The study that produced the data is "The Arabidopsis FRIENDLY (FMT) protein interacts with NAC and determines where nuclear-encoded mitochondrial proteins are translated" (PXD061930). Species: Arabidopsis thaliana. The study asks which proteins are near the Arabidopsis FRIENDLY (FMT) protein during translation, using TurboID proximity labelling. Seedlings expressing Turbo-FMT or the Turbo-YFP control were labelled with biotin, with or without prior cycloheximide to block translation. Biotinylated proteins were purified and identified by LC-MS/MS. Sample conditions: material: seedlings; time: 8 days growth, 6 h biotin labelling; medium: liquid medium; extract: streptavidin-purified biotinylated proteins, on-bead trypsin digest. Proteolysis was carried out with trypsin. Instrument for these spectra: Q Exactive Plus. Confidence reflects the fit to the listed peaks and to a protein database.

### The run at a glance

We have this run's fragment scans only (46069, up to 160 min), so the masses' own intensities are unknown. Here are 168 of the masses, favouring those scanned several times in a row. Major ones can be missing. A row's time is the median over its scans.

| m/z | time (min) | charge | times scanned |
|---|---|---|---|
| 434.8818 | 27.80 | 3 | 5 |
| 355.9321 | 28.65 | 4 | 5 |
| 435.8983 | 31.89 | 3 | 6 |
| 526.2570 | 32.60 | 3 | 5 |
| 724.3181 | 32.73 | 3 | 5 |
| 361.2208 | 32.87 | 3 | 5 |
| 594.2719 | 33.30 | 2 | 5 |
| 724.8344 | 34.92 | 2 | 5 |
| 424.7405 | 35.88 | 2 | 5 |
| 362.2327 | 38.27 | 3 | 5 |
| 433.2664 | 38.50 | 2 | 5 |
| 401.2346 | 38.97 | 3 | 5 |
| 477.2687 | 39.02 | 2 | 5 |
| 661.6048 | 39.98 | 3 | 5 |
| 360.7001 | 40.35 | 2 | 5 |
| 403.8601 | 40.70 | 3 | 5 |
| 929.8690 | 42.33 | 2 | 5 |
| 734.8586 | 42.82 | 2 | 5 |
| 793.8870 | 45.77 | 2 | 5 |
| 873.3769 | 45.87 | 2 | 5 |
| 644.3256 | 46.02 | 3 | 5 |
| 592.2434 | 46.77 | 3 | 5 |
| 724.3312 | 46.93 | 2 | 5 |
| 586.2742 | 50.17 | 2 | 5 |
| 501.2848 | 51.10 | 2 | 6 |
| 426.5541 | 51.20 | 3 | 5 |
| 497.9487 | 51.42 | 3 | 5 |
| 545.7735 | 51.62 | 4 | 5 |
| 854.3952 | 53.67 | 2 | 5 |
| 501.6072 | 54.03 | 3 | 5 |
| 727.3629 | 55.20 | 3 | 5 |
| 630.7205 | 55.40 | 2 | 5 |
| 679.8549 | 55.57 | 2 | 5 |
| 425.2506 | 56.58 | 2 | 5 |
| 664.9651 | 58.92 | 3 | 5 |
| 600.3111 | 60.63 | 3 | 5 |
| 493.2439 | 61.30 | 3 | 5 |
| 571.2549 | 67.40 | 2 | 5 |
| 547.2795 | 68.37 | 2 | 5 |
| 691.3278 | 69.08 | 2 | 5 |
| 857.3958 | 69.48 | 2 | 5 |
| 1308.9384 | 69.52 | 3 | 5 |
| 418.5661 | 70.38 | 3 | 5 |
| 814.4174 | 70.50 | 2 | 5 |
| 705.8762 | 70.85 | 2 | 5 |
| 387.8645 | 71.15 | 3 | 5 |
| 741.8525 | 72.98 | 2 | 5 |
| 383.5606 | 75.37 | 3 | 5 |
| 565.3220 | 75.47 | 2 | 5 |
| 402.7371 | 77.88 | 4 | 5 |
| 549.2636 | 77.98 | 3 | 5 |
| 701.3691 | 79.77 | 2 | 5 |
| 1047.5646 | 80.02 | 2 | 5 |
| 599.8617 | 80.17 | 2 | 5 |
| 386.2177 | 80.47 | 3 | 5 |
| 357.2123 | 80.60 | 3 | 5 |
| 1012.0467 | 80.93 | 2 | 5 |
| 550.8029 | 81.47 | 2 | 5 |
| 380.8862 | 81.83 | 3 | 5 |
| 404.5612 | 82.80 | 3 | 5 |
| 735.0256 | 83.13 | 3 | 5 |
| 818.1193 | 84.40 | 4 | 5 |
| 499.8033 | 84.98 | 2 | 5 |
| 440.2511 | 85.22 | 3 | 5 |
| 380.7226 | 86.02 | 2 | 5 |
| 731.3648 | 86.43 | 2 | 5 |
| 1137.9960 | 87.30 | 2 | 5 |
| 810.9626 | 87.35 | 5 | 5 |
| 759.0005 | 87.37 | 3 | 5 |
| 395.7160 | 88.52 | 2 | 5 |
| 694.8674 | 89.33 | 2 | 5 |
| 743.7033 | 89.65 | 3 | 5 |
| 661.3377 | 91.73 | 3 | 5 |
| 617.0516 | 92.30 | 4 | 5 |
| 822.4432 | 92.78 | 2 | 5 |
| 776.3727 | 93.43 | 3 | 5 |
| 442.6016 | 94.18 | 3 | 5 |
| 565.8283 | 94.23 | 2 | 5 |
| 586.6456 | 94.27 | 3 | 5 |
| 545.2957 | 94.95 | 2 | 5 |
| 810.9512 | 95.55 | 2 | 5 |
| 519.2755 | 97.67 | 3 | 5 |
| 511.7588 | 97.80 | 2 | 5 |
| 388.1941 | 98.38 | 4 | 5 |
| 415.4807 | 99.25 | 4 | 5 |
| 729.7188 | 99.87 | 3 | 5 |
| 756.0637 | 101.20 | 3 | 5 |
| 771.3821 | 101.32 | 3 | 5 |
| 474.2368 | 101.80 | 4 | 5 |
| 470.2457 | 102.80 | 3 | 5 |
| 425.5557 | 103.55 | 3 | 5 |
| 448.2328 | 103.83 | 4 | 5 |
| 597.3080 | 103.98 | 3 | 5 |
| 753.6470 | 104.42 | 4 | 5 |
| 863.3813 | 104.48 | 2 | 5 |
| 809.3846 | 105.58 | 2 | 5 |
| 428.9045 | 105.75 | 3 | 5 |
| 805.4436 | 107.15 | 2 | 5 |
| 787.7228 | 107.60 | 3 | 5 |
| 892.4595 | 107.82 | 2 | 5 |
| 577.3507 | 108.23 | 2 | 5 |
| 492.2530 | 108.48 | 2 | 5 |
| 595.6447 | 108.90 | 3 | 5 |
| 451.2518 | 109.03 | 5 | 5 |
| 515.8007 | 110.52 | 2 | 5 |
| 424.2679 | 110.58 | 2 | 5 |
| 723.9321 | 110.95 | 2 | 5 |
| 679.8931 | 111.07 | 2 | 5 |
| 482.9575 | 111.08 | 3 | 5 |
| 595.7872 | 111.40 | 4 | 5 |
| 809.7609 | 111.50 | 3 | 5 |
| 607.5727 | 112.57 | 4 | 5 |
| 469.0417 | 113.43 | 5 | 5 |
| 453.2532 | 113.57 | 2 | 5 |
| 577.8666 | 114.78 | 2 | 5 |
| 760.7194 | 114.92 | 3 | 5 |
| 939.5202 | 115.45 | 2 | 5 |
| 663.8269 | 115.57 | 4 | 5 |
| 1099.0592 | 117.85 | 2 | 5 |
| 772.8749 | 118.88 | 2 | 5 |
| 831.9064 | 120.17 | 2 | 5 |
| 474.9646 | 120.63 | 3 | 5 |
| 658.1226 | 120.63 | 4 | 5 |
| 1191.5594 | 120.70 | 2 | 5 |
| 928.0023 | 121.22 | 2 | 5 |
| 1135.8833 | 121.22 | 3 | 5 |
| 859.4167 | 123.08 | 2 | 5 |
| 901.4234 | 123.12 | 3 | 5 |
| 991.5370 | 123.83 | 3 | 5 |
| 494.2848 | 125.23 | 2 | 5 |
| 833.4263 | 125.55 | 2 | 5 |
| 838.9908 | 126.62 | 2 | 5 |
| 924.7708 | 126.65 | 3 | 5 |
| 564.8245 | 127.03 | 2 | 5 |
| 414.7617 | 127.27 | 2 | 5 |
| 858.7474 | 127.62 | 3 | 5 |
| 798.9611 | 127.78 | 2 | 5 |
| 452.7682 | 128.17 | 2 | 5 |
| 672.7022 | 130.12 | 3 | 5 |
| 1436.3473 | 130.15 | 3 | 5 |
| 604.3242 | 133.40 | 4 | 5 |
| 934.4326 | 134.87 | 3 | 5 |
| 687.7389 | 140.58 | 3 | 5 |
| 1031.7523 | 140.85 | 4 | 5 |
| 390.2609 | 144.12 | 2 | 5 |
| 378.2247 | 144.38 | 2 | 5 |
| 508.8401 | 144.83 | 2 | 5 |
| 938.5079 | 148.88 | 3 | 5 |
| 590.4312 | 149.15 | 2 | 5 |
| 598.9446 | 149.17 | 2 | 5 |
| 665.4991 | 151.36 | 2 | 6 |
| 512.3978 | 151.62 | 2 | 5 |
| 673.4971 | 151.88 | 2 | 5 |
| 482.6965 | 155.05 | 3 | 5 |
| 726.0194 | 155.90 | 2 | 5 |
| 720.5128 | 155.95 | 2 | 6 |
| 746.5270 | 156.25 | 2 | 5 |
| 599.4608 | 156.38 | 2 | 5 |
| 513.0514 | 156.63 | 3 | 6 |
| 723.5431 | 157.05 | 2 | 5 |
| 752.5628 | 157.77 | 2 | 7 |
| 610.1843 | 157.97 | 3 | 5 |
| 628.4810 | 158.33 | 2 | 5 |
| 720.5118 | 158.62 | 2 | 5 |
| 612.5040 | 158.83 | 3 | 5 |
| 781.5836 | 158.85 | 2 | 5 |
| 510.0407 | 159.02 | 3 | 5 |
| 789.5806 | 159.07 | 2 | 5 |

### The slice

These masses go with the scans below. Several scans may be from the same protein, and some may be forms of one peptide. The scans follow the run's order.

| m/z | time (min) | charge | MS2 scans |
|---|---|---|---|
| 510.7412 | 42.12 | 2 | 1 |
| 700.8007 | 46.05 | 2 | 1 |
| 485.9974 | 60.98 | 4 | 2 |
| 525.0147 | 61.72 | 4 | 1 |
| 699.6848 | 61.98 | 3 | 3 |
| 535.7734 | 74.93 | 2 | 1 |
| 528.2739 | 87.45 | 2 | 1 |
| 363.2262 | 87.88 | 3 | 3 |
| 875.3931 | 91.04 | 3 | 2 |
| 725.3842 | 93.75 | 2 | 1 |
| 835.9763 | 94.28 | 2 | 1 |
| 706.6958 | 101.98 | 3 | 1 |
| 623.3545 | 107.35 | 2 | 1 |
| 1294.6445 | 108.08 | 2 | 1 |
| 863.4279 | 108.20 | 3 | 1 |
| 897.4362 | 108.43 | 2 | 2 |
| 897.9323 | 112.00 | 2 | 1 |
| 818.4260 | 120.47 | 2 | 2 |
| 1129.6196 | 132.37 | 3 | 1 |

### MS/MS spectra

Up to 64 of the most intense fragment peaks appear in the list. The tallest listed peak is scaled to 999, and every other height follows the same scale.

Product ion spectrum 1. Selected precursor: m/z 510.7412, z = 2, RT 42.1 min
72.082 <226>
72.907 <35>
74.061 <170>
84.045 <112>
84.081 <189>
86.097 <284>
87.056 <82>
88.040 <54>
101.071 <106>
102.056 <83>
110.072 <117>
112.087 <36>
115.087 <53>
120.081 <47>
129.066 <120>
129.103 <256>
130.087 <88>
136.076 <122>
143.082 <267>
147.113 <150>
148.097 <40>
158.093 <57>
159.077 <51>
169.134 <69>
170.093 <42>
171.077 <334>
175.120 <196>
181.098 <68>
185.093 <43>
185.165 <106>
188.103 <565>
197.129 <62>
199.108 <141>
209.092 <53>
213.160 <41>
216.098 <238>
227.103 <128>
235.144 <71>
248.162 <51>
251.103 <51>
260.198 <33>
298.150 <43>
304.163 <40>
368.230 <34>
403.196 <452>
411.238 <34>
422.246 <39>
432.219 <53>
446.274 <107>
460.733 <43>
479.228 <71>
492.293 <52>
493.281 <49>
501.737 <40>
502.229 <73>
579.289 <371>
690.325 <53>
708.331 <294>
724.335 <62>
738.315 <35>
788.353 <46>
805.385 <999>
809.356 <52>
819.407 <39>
Peaks accounted for: Imm-T at 74.061 | Imm-E-H2O at 84.045 | a1 at 87.056 | Imm-Q at 101.071 | Imm-E at 102.056 | Imm-R-NH3 at 112.087 | Imm-F at 120.081 | y1-NH3 at 158.093 | y1 at 175.120 | internal TP-H2O at 181.098 | a2 at 188.103 | internal TP at 199.108 | internal PE-H2O at 209.092 | b2 at 216.098 | internal PE at 227.103 | y2 at 304.163 | y6++ at 403.196 | y3 at 432.219 | precursor-H2O++ at 501.737 | precursor-NH3++ at 502.229 | y4 at 579.289 | y5-H2O at 690.325 | y5 at 708.331 | y6-NH3 at 788.353 | y6 at 805.385
Call: NTPEFQER 99%
From: Serine/threonine protein phosphatase 2A regulatory subunit B''alpha (B''ALPHA, Q9XGR4)

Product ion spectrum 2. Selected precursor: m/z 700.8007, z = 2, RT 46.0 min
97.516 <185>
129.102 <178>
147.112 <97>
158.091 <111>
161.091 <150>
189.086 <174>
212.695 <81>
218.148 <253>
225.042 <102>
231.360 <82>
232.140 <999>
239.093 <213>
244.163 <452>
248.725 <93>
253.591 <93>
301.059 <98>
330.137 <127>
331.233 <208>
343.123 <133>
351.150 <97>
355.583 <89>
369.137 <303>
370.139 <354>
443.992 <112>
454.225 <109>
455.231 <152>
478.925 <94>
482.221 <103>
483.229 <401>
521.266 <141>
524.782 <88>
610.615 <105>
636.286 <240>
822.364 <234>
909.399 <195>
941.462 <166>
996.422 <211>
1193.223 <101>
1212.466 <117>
Peaks accounted for: y1-NH3 at 158.091 | a2 at 161.091 | b2 at 189.086 | y5 at 521.266 | y6 at 636.286 | y7 at 822.364 | y8 at 909.399 | y9 at 996.422
Call: TSSESSWDGSTTR 99%
From: Uncharacterized protein F15G16.80 (F15G16.80, Q9M369)

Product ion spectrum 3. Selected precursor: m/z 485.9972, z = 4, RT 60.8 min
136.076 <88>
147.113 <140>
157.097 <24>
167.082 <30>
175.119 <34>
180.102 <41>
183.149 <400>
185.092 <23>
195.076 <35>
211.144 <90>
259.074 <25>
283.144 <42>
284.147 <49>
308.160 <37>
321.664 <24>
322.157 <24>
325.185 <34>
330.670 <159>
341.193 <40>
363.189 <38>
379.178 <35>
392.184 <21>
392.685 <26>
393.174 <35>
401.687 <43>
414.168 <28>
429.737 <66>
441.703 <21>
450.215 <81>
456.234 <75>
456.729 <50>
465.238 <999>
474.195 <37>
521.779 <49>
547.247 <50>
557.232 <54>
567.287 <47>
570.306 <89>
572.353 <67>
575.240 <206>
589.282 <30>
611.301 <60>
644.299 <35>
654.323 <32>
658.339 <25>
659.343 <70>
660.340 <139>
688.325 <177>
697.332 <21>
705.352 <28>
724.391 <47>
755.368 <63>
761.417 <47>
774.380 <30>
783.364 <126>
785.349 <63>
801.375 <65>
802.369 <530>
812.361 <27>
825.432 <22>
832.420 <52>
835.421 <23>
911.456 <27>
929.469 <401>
Peaks accounted for: y1 at 147.113 | internal PS-CO at 157.097 | internal PS-H2O at 167.082 | internal PI-CO at 183.149 | internal PS at 185.092 | internal PI at 211.144 | internal LNP at 325.185 | internal PSR at 341.193 | y3 at 363.189 | b7-H2O++ at 392.685 | b7-NH3++ at 393.174 | b7++ at 401.687 | b8-NH3++ at 441.703 | b8++ at 450.215 | y8-H2O++ at 456.234 | y8-NH3++ at 456.729 | y8++ at 465.238 | b4 at 474.195 | y9++ at 521.779 | a5 at 547.247 | b5-H2O at 557.232 | internal PSRPE at 567.287 | y10++ at 570.306 | b5 at 575.240 | y5 at 589.282 | internal PSRPES at 654.323 | b6 at 688.325 | b7-NH3 at 785.349 | b7 at 802.369 | y7 at 832.420 | y8-H2O at 911.456 | y8 at 929.469
Call: SDRDTLNPIPSRPESEK 99%
From: Gb|AAD14519.1 (At5g09620, Q9LXC6)

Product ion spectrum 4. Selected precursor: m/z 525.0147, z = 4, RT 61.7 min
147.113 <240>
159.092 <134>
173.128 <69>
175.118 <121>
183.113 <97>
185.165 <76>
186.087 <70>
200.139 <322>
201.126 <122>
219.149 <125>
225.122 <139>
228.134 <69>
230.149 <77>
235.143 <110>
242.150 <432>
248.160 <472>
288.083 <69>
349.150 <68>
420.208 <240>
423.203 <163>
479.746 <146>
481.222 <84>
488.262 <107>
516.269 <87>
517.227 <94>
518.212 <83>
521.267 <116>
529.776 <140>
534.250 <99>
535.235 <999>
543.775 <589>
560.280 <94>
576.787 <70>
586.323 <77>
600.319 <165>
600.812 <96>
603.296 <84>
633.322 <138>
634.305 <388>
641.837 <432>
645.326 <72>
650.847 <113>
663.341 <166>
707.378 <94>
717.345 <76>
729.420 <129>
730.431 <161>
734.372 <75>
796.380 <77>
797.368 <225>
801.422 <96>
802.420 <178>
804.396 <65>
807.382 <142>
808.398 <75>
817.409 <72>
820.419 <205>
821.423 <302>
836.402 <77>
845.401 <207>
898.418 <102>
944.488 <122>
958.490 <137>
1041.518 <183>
Peaks accounted for: y1 at 147.113 | b2-NH3 at 225.122 | y2-H2O at 230.149 | b2 at 242.150 | y2 at 248.160 | internal N(deam)GD at 288.083 | y4 at 420.208 | b8++ at 479.746 | y5-H2O at 517.227 | y5-NH3 at 518.212 | y5 at 535.235 | b9++ at 543.775 | b10++ at 600.319 | internal PRPHD at 603.296 | y6 at 634.305 | b11-H2O++ at 641.837 | b11++ at 650.847 | internal PRPHDN at 717.345 | b6 at 729.420 | y7 at 797.368 | y8 at 898.418 | b8 at 958.490
Call: IQPRPHDNQLTYVN(deam)GDTK 99%
From: Gb|AAD14519.1 (At5g09620, Q9LXC6)

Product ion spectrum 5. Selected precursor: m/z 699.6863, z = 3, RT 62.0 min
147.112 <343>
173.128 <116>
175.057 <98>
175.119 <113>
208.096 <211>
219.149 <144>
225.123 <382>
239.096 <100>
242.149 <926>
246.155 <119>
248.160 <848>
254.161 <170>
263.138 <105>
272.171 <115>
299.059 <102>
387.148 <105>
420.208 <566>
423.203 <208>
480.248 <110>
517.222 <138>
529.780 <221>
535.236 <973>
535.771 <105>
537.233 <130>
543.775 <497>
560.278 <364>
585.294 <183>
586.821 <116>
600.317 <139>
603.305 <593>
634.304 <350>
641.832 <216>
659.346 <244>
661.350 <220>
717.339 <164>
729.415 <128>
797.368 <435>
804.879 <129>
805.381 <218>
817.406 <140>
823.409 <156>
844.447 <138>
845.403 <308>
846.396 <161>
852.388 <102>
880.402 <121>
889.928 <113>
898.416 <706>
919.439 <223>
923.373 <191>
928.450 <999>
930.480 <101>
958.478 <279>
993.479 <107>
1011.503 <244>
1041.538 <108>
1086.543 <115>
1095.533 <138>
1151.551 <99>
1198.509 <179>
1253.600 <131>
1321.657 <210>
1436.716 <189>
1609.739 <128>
Same neutral mass as scan 4, in a different charge state and at about the same time. The peaks in common include scan 4's b10++, y1, y2, y4, y5, y6, y7 and y8.
Peaks accounted for: y1 at 147.112 | b2-NH3 at 225.123 | b2 at 242.149 | y2 at 248.160 | internal PR at 254.161 | internal YV at 263.138 | internal VN(deam)GD at 387.148 | y4 at 420.208 | y5-H2O at 517.222 | y5 at 535.236 | b9++ at 543.775 | b10++ at 600.317 | y6 at 634.304 | b11-H2O++ at 641.832 | internal PRPHDN at 717.339 | b6 at 729.415 | y7 at 797.368 | b7 at 844.447 | y8-H2O at 880.402 | y8 at 898.416 | y16-H2O++ at 919.439 | y16++ at 928.450 | b8 at 958.478 | y9-H2O at 993.479 | y9 at 1011.503 | b9 at 1086.543 | y11 at 1253.600
Call: IQPRPHDNQLTYVN(deam)GDTK 99%
From: Gb|AAD14519.1 (At5g09620, Q9LXC6)

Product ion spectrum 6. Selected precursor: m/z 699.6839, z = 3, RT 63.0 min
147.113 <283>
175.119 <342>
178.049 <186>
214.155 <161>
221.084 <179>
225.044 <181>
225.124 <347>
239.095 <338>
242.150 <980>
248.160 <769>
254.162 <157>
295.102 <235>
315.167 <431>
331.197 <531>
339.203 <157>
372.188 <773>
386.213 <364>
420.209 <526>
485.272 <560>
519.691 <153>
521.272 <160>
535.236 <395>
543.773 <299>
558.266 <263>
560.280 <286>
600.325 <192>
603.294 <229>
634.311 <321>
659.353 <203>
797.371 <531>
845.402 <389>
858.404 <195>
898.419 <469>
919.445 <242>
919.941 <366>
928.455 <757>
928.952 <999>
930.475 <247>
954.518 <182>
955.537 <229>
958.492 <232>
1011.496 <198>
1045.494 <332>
Same neutral mass as scan 4, in a different charge state. The peaks in common include scan 4's b10++, y1, y2, y4, y5, y6, y7 and y8.
Peaks accounted for: y1 at 147.113 | a2 at 214.155 | b2-NH3 at 225.124 | b2 at 242.150 | y2 at 248.160 | internal PR at 254.162 | b3 at 339.203 | y4 at 420.209 | y5 at 535.236 | b9++ at 543.773 | b10++ at 600.325 | y6 at 634.311 | y7 at 797.371 | y8 at 898.419 | y16-H2O++ at 919.445 | y16-NH3++ at 919.941 | y16++ at 928.455 | y16++ isotope at 928.952 | b8 at 958.492 | y9 at 1011.496
Call: IQPRPHDNQLTYVN(deam)GDTK 99%
From: Gb|AAD14519.1 (At5g09620, Q9LXC6)

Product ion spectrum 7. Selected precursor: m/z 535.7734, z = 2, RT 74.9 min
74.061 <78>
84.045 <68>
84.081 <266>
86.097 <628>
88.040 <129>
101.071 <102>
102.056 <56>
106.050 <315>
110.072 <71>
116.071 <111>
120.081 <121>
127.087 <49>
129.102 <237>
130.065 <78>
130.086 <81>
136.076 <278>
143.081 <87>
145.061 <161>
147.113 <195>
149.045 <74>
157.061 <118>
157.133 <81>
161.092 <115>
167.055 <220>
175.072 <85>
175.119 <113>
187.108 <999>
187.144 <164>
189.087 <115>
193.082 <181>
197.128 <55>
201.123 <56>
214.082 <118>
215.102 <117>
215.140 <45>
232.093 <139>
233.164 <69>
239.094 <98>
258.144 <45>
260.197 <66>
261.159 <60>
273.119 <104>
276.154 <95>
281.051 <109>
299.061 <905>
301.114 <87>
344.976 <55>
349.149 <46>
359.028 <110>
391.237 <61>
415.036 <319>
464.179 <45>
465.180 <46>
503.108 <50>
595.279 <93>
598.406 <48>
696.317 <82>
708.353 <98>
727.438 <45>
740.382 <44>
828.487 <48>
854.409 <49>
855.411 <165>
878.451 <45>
Peaks accounted for: Imm-T at 74.061 | Imm-K-NH3 at 84.081 | Imm-L/I at 86.097 | y1-H2O at 88.040 | y1 at 106.050 | Imm-Y at 136.076 | a2 at 161.092 | y2-H2O at 175.072 | b2 at 189.087 | y2 at 193.082 | y3-H2O at 232.093 | internal LGS at 258.144 | b5 at 595.279 | b6 at 708.353 | b8 at 878.451
Call: STYKDILGSS 99%
From: Protein CURVATURE THYLAKOID 1B, chloroplastic (CURT1B, Q8LCA1)

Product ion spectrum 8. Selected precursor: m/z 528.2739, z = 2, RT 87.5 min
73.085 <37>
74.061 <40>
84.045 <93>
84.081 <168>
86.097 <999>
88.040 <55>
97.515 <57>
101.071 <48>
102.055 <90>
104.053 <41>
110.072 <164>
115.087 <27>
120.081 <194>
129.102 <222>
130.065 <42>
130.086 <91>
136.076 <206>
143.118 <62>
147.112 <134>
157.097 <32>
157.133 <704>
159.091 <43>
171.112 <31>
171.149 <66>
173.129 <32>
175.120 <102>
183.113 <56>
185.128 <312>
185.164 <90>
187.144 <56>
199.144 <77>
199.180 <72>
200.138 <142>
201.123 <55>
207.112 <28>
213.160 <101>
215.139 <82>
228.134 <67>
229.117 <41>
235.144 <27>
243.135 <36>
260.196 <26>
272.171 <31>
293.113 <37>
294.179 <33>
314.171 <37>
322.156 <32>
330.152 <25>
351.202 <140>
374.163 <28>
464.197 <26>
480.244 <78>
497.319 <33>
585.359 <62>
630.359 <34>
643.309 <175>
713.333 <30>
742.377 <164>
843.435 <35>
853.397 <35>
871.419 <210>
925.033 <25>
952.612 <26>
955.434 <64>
Peaks accounted for: Imm-E-H2O at 84.045 | Imm-K-NH3 at 84.081 | Imm-L/I at 86.097 | Imm-E at 102.055 | Imm-F at 120.081 | y1-H2O at 129.102 | y1-NH3 at 130.086 | Imm-Y at 136.076 | y1 at 147.112 | a2 at 157.133 | b2 at 185.128 | internal EV-CO at 201.123 | internal LE-CO at 215.139 | internal EV at 229.117 | internal LE at 243.135 | internal YE at 293.113 | y2 at 294.179 | b3 at 314.171 | y5++ at 322.156 | y3 at 351.202 | y4 at 480.244 | y5 at 643.309 | y6 at 742.377 | y7 at 871.419
Call: ALEVYEGFK 99%
From: Indole glucosinolate O-methyltransferase 1 (IGMT1, Q9LPU5)

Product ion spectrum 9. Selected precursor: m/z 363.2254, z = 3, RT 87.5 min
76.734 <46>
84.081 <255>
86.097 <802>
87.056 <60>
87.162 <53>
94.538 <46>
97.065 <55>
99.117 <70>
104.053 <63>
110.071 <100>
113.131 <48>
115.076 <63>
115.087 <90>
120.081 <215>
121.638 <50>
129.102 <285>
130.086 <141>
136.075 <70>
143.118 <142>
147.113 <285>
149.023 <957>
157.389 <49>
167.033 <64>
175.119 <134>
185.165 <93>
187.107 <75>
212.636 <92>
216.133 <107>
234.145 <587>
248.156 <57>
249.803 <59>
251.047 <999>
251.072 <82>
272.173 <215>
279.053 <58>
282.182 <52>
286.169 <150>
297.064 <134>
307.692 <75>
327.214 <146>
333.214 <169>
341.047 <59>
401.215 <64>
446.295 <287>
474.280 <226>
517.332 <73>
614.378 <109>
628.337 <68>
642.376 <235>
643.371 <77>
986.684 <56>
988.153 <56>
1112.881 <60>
Peaks accounted for: Imm-K-NH3 at 84.081 | Imm-L/I at 86.097 | Imm-F at 120.081 | y1-H2O at 129.102 | y1-NH3 at 130.086 | a2 at 143.118 | y1 at 147.113 | internal VS at 187.107 | y2-H2O at 216.133 | y2 at 234.145 | internal PAL at 282.182 | b5++ at 286.169 | y6++ at 307.692 | b3 at 327.214 | y3 at 333.214 | y4 at 446.295 | b4 at 474.280 | y5 at 517.332 | y6 at 614.378 | b6 at 642.376
Call: GIRFPALVSK 99%
From: Gb|AAD14519.1 (At5g09620, Q9LXC6)

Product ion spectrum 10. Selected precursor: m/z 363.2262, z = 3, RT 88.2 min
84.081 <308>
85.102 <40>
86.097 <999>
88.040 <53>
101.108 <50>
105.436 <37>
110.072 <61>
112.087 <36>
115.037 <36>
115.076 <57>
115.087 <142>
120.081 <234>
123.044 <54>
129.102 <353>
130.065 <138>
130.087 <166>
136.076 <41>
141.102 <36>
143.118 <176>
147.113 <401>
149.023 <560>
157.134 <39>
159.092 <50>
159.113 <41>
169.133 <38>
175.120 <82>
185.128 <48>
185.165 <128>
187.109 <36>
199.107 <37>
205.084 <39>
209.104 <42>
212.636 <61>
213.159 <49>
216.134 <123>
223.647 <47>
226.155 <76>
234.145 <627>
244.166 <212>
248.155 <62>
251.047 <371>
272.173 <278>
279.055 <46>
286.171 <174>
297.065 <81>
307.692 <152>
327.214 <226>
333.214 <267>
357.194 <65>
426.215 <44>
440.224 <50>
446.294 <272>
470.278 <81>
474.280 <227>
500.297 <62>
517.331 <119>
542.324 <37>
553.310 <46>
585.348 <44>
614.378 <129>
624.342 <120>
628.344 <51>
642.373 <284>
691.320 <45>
The same precursor as scan 9. Shared peaks include scan 9's b6, y1, y2, y3, y4, y5, y6 and y6++.
Peaks accounted for: Imm-K-NH3 at 84.081 | Imm-L/I at 86.097 | Imm-K at 101.108 | Imm-R-NH3 at 112.087 | Imm-F at 120.081 | y1-H2O at 129.102 | y1-NH3 at 130.087 | a2 at 143.118 | y1 at 147.113 | internal AL-CO at 157.134 | internal VS-CO at 159.113 | internal AL at 185.128 | internal LV-CO at 185.165 | internal VS at 187.109 | internal LV at 213.159 | y2-H2O at 216.134 | y2 at 234.145 | b5++ at 286.171 | y6++ at 307.692 | b3 at 327.214 | y3 at 333.214 | y4 at 446.294 | b4 at 474.280 | y5 at 517.331 | y6 at 614.378 | b6 at 642.373
Call: GIRFPALVSK 99%
From: Gb|AAD14519.1 (At5g09620, Q9LXC6)

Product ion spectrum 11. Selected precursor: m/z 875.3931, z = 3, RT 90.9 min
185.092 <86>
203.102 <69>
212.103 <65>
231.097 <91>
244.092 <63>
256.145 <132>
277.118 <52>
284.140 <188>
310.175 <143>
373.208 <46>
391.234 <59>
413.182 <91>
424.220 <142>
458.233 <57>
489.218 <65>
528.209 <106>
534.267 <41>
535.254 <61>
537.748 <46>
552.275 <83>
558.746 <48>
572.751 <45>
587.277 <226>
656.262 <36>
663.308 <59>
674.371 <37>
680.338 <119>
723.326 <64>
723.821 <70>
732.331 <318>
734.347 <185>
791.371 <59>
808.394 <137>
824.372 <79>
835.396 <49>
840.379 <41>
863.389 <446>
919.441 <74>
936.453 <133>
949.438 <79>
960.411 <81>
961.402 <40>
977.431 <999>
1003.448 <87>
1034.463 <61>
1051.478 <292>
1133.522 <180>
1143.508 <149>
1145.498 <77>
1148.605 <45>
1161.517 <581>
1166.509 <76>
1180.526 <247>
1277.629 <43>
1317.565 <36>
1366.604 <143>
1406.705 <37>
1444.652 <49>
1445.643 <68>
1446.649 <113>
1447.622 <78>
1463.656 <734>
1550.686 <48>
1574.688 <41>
Peaks accounted for: internal PS at 185.092 | internal NP at 212.103 | internal EN at 244.092 | internal PW-CO at 256.145 | internal EF at 277.118 | internal PW at 284.140 | y2 at 310.175 | internal PWE at 413.182 | y3 at 424.220 | b4 at 458.233 | b8++ at 489.218 | internal PWED at 528.209 | y4-H2O at 534.267 | y4-NH3 at 535.254 | b9++ at 537.748 | y4 at 552.275 | b10-NH3++ at 572.751 | b5 at 587.277 | y5-NH3 at 663.308 | y5 at 680.338 | y11-H2O++ at 723.326 | y11-NH3++ at 723.821 | y11++ at 732.331 | b6 at 734.347 | y6-NH3 at 791.371 | y6 at 808.394 | y13++ at 824.372 | a7 at 835.396 | b7 at 863.389 | y7 at 936.453 | a8 at 949.438 | b8-NH3 at 960.411 | b8 at 977.431 | y8-NH3 at 1034.463 | y8 at 1051.478 | a10 at 1133.522 | b10-H2O at 1143.508 | b10 at 1161.517 | y9 at 1180.526 | y10 at 1366.604 | b12 at 1444.652 | y11-H2O at 1445.643 | y11-H2O isotope at 1446.649 | y11 at 1463.656 | y12 at 1550.686
Call: SRDVEFENPSPWEDQQQQNYK 99%
From: Gb|AAD14519.1 (At5g09620, Q9LXC6)

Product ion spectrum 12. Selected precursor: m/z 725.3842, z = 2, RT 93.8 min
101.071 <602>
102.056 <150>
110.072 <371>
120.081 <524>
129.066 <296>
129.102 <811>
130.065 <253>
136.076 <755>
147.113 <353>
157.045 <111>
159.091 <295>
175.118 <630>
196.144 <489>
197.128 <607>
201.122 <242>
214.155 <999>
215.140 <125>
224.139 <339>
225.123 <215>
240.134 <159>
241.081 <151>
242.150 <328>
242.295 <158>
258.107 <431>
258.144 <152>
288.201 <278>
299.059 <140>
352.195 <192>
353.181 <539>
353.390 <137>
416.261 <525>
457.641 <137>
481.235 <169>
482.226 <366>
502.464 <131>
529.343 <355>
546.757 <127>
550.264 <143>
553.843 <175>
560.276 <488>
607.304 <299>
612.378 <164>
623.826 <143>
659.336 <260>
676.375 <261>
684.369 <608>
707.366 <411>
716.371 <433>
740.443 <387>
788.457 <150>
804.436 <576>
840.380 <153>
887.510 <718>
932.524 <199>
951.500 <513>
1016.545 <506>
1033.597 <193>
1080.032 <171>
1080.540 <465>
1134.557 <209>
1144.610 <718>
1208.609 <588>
Peaks accounted for: a1 at 101.071 | Imm-E at 102.056 | Imm-F at 120.081 | y1 at 175.118 | a2 at 214.155 | b2-H2O at 224.139 | b2-NH3 at 225.123 | b2 at 242.150 | internal QE at 258.107 | y2 at 288.201 | b3-H2O at 352.195 | b3-NH3 at 353.181 | y3 at 416.261 | b4-H2O at 481.235 | b4-NH3 at 482.226 | y4 at 529.343 | y5-CH4SO at 612.378 | y5 at 676.375 | precursor-H2O++ at 716.371 | y6-CH4SO at 740.443 | y6 at 804.436 | y7-CH4SO at 887.510 | y7 at 951.500 | y8-CH4SO at 1016.545 | y8 at 1080.540 | y9-CH4SO at 1144.610 | y9 at 1208.609
Call: QIQEFQM(ox)IQIR 90%
From: Gb|AAD14519.1 (At5g09620, Q9LXC6)

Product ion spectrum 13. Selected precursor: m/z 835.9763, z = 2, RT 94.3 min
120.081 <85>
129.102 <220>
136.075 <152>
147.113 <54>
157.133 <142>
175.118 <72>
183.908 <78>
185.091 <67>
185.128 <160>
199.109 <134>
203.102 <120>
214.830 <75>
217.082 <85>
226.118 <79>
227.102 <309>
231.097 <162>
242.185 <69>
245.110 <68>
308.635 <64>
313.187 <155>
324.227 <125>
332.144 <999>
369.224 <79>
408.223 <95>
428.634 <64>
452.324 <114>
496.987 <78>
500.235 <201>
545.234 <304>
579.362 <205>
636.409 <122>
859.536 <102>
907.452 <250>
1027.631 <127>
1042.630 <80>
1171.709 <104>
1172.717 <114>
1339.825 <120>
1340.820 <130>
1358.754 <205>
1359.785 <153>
Peaks accounted for: a2 at 157.133 | b2 at 185.128 | internal PE-CO at 199.109 | y2-H2O at 217.082 | internal QP at 226.118 | internal PE at 227.102 | internal LK at 242.185 | b3 at 313.187 | internal PLL at 324.227 | y3 at 332.144 | internal PPAAA at 408.223 | internal PLLK at 452.324 | y5 at 500.235 | b6 at 636.409 | y10 at 907.452 | b12 at 1171.709 | b12 isotope at 1172.717 | b14 at 1339.825 | b14 isotope at 1340.820 | y14 at 1358.754
Call: ALQPLLKPPAAAPAPES 90%
From: PTI1-like tyrosine-protein kinase 1 (PTI11, Q8H1G6)

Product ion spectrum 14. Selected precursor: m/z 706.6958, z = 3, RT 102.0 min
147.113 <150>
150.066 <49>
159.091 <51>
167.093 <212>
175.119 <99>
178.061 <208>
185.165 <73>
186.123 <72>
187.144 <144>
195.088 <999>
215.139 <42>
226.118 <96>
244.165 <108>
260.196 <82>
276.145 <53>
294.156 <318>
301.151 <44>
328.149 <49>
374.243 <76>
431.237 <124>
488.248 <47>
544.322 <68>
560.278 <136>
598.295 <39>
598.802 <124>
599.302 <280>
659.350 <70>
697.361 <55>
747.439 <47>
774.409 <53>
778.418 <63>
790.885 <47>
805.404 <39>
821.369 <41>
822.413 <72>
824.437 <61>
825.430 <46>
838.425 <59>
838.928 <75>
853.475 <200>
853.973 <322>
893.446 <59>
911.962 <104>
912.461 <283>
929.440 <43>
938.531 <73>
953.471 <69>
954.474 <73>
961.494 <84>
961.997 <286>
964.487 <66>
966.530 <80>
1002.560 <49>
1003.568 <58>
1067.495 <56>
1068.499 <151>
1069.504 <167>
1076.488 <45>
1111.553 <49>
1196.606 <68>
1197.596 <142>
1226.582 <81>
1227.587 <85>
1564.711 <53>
Peaks accounted for: none made
Call: no reliable match

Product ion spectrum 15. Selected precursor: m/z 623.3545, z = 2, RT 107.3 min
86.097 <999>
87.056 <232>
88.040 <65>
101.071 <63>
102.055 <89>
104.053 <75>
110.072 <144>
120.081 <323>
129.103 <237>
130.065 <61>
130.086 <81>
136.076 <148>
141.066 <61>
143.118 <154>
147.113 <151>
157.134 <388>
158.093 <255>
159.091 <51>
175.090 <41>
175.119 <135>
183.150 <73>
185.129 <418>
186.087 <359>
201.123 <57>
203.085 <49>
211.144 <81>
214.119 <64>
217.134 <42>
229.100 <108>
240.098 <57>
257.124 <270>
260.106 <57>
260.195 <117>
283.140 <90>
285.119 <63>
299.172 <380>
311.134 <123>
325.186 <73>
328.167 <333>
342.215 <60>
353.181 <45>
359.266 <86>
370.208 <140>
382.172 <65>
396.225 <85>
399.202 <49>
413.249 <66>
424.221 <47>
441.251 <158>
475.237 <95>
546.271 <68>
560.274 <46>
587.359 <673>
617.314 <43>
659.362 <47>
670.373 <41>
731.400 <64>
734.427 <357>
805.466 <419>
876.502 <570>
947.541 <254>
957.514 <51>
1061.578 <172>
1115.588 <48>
Peaks accounted for: Imm-L/I at 86.097 | Imm-N at 87.056 | Imm-M at 104.053 | Imm-F at 120.081 | y1-H2O at 129.103 | y1-NH3 at 130.086 | y1 at 147.113 | a2 at 157.134 | internal AN-CO at 158.093 | b2 at 185.129 | internal AN at 186.087 | internal AAA at 214.119 | internal PM at 229.100 | internal ANA at 257.124 | y2 at 260.195 | b3 at 299.172 | internal PMV at 328.167 | a4 at 342.215 | b4-NH3 at 353.181 | y3 at 359.266 | b4 at 370.208 | a5 at 413.249 | b5-NH3 at 424.221 | b5 at 441.251 | internal FPMV at 475.237 | y5 at 587.359 | y6 at 734.427 | y7 at 805.466 | y8 at 876.502 | y9 at 947.541 | y10 at 1061.578 | y11-NH3 at 1115.588
Call: LANAAAFPMVLK 99%
From: Indole glucosinolate O-methyltransferase 1 (IGMT1, Q9LPU5) (or a close relative)

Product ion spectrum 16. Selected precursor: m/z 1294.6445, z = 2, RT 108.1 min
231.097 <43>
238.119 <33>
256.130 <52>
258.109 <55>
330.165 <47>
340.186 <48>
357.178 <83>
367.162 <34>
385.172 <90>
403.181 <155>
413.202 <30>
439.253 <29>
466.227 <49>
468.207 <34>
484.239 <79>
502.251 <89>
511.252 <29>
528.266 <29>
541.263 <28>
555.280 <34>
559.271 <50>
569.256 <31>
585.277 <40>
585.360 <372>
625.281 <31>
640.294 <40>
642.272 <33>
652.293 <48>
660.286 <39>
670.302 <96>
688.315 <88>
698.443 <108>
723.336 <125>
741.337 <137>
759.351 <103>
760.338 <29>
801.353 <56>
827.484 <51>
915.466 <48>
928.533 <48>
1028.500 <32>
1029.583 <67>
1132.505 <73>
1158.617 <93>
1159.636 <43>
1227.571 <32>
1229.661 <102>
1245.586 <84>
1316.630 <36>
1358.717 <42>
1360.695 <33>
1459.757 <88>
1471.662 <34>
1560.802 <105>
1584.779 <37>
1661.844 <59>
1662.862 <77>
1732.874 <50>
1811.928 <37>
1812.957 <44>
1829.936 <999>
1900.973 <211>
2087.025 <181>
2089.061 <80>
Peaks accounted for: internal TE at 231.097 | b3-H2O at 256.130 | internal GEA at 258.109 | internal TEV at 330.165 | internal ELP at 340.186 | internal VGEA at 357.178 | b4-H2O at 385.172 | b4 at 403.181 | internal PEIV at 439.253 | b5-H2O at 484.239 | b5 at 502.251 | b6-H2O at 541.263 | b6 at 559.271 | y5 at 585.360 | b7-H2O at 670.302 | b7 at 688.315 | y6 at 698.443 | b8-H2O at 741.337 | b8 at 759.351 | y7 at 827.484 | y17++ at 915.466 | y8 at 928.533 | b11 at 1028.500 | y9 at 1029.583 | y10 at 1158.617 | y11 at 1229.661 | y12 at 1358.717 | y13 at 1459.757 | y14 at 1560.802 | y15 at 1661.844 | y15 isotope at 1662.862 | y16 at 1732.874 | y17-H2O at 1811.928 | y17 at 1829.936 | y18 at 1900.973 | y20 at 2087.025
Call: ATTEVGEAPATTTEAETTELPEIVK 99%
From: Protein CURVATURE THYLAKOID 1B, chloroplastic (CURT1B, Q8LCA1)

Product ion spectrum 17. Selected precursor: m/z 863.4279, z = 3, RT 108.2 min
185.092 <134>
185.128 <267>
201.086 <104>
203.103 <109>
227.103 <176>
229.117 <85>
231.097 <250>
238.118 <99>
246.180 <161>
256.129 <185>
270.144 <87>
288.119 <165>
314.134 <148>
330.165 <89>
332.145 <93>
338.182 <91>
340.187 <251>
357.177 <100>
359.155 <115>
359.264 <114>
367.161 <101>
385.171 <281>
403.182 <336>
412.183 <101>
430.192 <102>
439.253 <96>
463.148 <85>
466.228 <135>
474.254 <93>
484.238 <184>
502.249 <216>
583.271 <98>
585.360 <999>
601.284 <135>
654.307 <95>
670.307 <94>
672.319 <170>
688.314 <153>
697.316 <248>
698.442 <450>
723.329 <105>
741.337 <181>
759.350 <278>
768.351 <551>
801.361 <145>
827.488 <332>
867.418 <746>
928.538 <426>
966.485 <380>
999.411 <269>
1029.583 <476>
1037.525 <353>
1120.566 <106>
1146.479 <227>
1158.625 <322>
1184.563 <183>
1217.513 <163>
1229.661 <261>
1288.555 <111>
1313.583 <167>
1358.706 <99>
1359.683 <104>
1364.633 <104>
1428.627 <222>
The same neutral mass as scan 16, at another charge and at about the same time. The peaks in common include that scan's y5, y6, y7, y8, y9, y10, y11 and y12.
Peaks accounted for: internal TT-H2O at 185.092 | internal EA at 201.086 | internal TT at 203.103 | internal PE at 227.103 | internal EV at 229.117 | internal TE at 231.097 | y2 at 246.180 | b3-H2O at 256.129 | internal PAT at 270.144 | internal TTE-H2O at 314.134 | internal TEV at 330.165 | internal TTE at 332.145 | internal ELP at 340.187 | internal VGEA at 357.177 | y3 at 359.264 | b4-H2O at 385.171 | b4 at 403.182 | internal PEIV at 439.253 | a5 at 474.254 | b5-H2O at 484.238 | b5 at 502.249 | y5 at 585.360 | internal PATTTE at 601.284 | b7-H2O at 670.307 | b7 at 688.314 | y6 at 698.442 | b8-H2O at 741.337 | b8 at 759.350 | y7 at 827.488 | y8 at 928.538 | y9 at 1029.583 | y10 at 1158.625 | y11 at 1229.661 | y12 at 1358.706
Call: ATTEVGEAPATTTEAETTELPEIVK 90%
From: Protein CURVATURE THYLAKOID 1B, chloroplastic (CURT1B, Q8LCA1)

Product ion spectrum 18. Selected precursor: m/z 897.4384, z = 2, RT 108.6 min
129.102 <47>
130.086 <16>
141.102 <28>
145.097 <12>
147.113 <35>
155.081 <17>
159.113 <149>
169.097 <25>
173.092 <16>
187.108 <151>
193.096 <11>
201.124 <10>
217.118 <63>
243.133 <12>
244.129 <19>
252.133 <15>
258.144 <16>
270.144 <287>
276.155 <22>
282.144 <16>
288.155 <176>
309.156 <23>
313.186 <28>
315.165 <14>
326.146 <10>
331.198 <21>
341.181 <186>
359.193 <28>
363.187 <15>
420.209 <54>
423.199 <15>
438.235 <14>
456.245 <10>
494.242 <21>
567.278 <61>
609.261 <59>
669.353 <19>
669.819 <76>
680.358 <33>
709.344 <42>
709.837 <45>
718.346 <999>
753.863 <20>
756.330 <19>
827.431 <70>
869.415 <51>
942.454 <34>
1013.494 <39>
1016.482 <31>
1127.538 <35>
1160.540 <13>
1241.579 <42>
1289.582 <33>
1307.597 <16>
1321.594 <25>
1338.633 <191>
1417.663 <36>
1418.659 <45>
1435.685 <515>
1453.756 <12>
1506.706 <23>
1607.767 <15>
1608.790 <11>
Peaks accounted for: y1-H2O at 129.102 | y1-NH3 at 130.086 | internal TA-CO at 145.097 | y1 at 147.113 | internal TA-H2O at 155.081 | a2 at 159.113 | b2-H2O at 169.097 | internal TA at 173.092 | b2 at 187.108 | internal VT at 201.124 | y2-H2O at 258.144 | b3-H2O at 270.144 | y2 at 276.155 | b3 at 288.155 | internal PPN at 309.156 | internal PNN at 326.146 | a4 at 331.198 | b4-H2O at 341.181 | b4 at 359.193 | y3 at 363.187 | y4 at 420.209 | internal PPNN at 423.199 | b5-H2O at 438.235 | b5 at 456.245 | y5 at 567.278 | internal PPNNAD at 609.261 | y12++ at 669.819 | y6 at 680.358 | y13-H2O++ at 709.344 | y13-NH3++ at 709.837 | y13++ at 718.346 | y14++ at 753.863 | y7 at 827.431 | y8 at 942.454 | y9 at 1013.494 | y10 at 1127.538 | y11 at 1241.579 | y12-NH3 at 1321.594 | y12 at 1338.633 | y13-H2O at 1417.663 | y13-NH3 at 1418.659 | y13 at 1435.685 | y15 at 1607.767
Call: SVTAPPNNADFLFGSEK 99%
From: Gb|AAD14519.1 (At5g09620, Q9LXC6)

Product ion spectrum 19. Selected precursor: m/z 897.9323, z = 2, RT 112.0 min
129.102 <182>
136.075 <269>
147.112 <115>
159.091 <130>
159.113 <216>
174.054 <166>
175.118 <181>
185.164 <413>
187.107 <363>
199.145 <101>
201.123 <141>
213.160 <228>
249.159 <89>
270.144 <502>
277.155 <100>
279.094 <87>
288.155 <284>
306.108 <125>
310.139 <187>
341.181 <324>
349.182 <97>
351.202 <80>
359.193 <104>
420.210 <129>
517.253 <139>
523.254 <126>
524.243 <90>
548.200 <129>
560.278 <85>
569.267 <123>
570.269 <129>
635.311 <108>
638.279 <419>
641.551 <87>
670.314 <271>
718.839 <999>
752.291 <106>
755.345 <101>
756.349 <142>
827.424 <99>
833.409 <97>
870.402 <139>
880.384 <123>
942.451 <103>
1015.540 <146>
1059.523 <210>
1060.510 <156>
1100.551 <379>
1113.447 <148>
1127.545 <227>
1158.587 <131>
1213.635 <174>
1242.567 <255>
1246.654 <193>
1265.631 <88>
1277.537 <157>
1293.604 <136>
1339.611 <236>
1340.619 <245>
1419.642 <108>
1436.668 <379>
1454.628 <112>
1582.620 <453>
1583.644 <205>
Against scan 18, the neutral mass is about 0.99 Da heavier. The peaks in common include that scan's b2, b3, b4, y1, y4, y7, y8 and y10. Shifted by that mass, divided by the ion's charge: that scan's y11 to 1242.567, y12 to 1339.611, y12++ to 670.314, y13 to 1436.668, y13++ to 718.839.
Peaks accounted for: y1-H2O at 129.102 | y1 at 147.112 | a2 at 159.113 | b2 at 187.107 | b3-H2O at 270.144 | b3 at 288.155 | internal PPN(deam) at 310.139 | b4-H2O at 341.181 | b4 at 359.193 | y4 at 420.210 | internal DFLF at 523.254 | y12++ at 670.314 | y13++ at 718.839 | y7 at 827.424 | y8 at 942.451 | y10 at 1127.545 | y11 at 1242.567 | y12 at 1339.611 | y12 isotope at 1340.619 | y13-NH3 at 1419.642 | y13 at 1436.668
Call: SVTAPPN(deam)NADFLFGSEK 95%
From: Gb|AAD14519.1 (At5g09620, Q9LXC6)

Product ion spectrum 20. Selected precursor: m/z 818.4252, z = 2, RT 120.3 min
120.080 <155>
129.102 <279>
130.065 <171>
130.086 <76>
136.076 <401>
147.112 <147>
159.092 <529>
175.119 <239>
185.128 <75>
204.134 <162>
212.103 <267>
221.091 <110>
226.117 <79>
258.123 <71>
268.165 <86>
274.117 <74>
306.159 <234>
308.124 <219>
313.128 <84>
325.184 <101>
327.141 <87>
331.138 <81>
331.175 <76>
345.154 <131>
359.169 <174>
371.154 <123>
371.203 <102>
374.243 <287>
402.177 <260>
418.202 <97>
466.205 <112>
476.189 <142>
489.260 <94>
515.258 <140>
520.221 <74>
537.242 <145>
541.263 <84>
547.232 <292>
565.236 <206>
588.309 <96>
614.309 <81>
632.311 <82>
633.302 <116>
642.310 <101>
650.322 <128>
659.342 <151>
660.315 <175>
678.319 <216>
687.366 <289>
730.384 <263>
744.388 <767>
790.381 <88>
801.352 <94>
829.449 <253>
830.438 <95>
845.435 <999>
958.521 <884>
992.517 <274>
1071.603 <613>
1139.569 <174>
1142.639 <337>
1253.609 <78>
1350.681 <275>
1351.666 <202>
Peaks accounted for: y1-H2O at 129.102 | y1-NH3 at 130.086 | Imm-Y at 136.076 | y1 at 147.112 | Imm-W at 159.092 | internal AI at 185.128 | y2 at 204.134 | b2 at 221.091 | internal WA at 258.123 | internal SW at 274.117 | b3 at 308.124 | internal GSW-H2O at 313.128 | internal GSW at 331.138 | internal SWA at 345.154 | internal GPTD at 371.154 | y4 at 374.243 | internal GSWA at 402.177 | b4-H2O at 476.189 | y5 at 489.260 | a5 at 537.242 | internal PTDGIG at 541.263 | b5-H2O at 547.232 | b5 at 565.236 | b6-H2O at 660.315 | b6 at 678.319 | y7 at 687.366 | y8 at 744.388 | y9 at 845.435 | y10 at 958.521 | y11 at 1071.603 | y12 at 1142.639
Call: YGSWAIITGPTDGIGK 99%
From: Very-long-chain 3-oxoacyl-CoA reductase 1 (KCR1, Q8L9C4)

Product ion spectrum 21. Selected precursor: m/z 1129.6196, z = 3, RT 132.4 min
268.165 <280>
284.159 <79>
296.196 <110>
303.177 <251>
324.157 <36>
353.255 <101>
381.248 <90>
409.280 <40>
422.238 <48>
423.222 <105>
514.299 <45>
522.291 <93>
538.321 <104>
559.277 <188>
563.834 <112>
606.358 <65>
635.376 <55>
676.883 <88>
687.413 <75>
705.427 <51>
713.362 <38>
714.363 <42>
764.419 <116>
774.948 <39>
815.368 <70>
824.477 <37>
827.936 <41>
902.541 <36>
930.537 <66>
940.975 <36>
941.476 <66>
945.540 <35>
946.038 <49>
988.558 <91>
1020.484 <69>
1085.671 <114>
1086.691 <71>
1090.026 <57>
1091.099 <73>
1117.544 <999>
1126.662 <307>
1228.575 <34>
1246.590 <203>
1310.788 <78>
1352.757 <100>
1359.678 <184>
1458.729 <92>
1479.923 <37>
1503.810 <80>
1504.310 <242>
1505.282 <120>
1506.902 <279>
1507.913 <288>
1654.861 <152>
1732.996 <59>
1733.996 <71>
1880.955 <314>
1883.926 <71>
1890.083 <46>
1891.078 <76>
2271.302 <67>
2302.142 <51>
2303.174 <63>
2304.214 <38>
Peaks accounted for: b3 at 268.165 | internal SPV at 284.159 | internal PVV at 296.196 | y2 at 303.177 | y5-NH3++ at 324.157 | a4 at 353.255 | b4 at 381.248 | internal PVVL at 409.280 | internal VPQP at 422.238 | internal PVPE at 423.222 | internal PEPVV at 522.291 | internal PVVLE at 538.321 | y9++ at 559.277 | internal PPSPVK at 606.358 | internal PEPVVL at 635.376 | y14++ at 827.936 | y16++ at 940.975 | y16++ isotope at 941.476 | y8 at 1020.484 | b11 at 1085.671 | y9 at 1117.544 | b22-H2O++ at 1126.662 | y10-H2O at 1228.575 | y10 at 1246.590 | b13 at 1310.788 | y11 at 1359.678 | y12 at 1458.729 | y27++ at 1503.810 | y27++ isotope at 1504.310 | b15 at 1506.902 | b15 isotope at 1507.913 | y14 at 1654.861 | b17 at 1732.996 | b17 isotope at 1733.996 | y16 at 1880.955
Call: VAPIPPSPVKVPQPVPEPVVLEPPQMFVDQR 90%
From: Gb|AAD14519.1 (At5g09620, Q9LXC6)

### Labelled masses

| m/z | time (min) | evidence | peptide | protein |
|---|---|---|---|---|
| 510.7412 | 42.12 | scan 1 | NTPEFQER | B''ALPHA |
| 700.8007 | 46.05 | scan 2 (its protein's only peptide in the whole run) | TSSESSWDGSTTR | F15G16.80 (rests on one peptide) |
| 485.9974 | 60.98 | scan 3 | SDRDTLNPIPSRPESEK | Gb|AAD14519.1 (Q9LXC6) |
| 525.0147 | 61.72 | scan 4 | IQPRPHDNQLTYVN(deam)GDTK | Gb|AAD14519.1 (Q9LXC6) |
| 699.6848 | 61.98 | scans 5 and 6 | IQPRPHDNQLTYVN(deam)GDTK | Gb|AAD14519.1 (Q9LXC6) |
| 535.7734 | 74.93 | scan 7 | STYKDILGSS | CURT1B |
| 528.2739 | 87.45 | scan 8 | ALEVYEGFK | IGMT1 |
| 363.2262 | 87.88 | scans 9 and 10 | GIRFPALVSK | Gb|AAD14519.1 (Q9LXC6) |
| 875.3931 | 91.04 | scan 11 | SRDVEFENPSPWEDQQQQNYK | Gb|AAD14519.1 (Q9LXC6) |
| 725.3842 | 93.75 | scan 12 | QIQEFQM(ox)IQIR | Gb|AAD14519.1 (Q9LXC6) |
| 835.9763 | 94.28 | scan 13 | ALQPLLKPPAAAPAPES | PTI11 |
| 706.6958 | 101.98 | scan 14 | unlabelled | - |
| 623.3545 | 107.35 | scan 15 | LANAAAFPMVLK | IGMT1 (or a close relative) |
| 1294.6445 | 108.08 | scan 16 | ATTEVGEAPATTTEAETTELPEIVK | CURT1B |
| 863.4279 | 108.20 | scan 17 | ATTEVGEAPATTTEAETTELPEIVK | CURT1B |
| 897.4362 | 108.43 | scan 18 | SVTAPPNNADFLFGSEK | Gb|AAD14519.1 (Q9LXC6) |
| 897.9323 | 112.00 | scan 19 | SVTAPPN(deam)NADFLFGSEK | Gb|AAD14519.1 (Q9LXC6) |
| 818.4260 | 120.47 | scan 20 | YGSWAIITGPTDGIGK | KCR1 |
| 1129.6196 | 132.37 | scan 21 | VAPIPPSPVKVPQPVPEPVVLEPPQMFVDQR | Gb|AAD14519.1 (Q9LXC6) |

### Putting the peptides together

- Scans 3, 4, 5, 6, 9, 10, 11, 12, 18, 19 and 21: 7 peptides of Gb|AAD14519.1 (At5g09620, Q9LXC6). These scans cover residues 19-39, 50-67, 74-83, 162-226 and 242-252 of its 531 residues.
- Scans 7, 16 and 17: 2 peptides of Protein CURVATURE THYLAKOID 1B, chloroplastic (CURT1B, Q8LCA1). These scans cover residues 64-88 and 165-174 of its 174 residues.
- Scans 8 and 15: 2 peptides of Indole glucosinolate O-methyltransferase 1 (IGMT1, Q9LPU5). These scans cover residues 32-43 and 200-208 of its 373 residues. 1 of the peptides could also come from a close relative.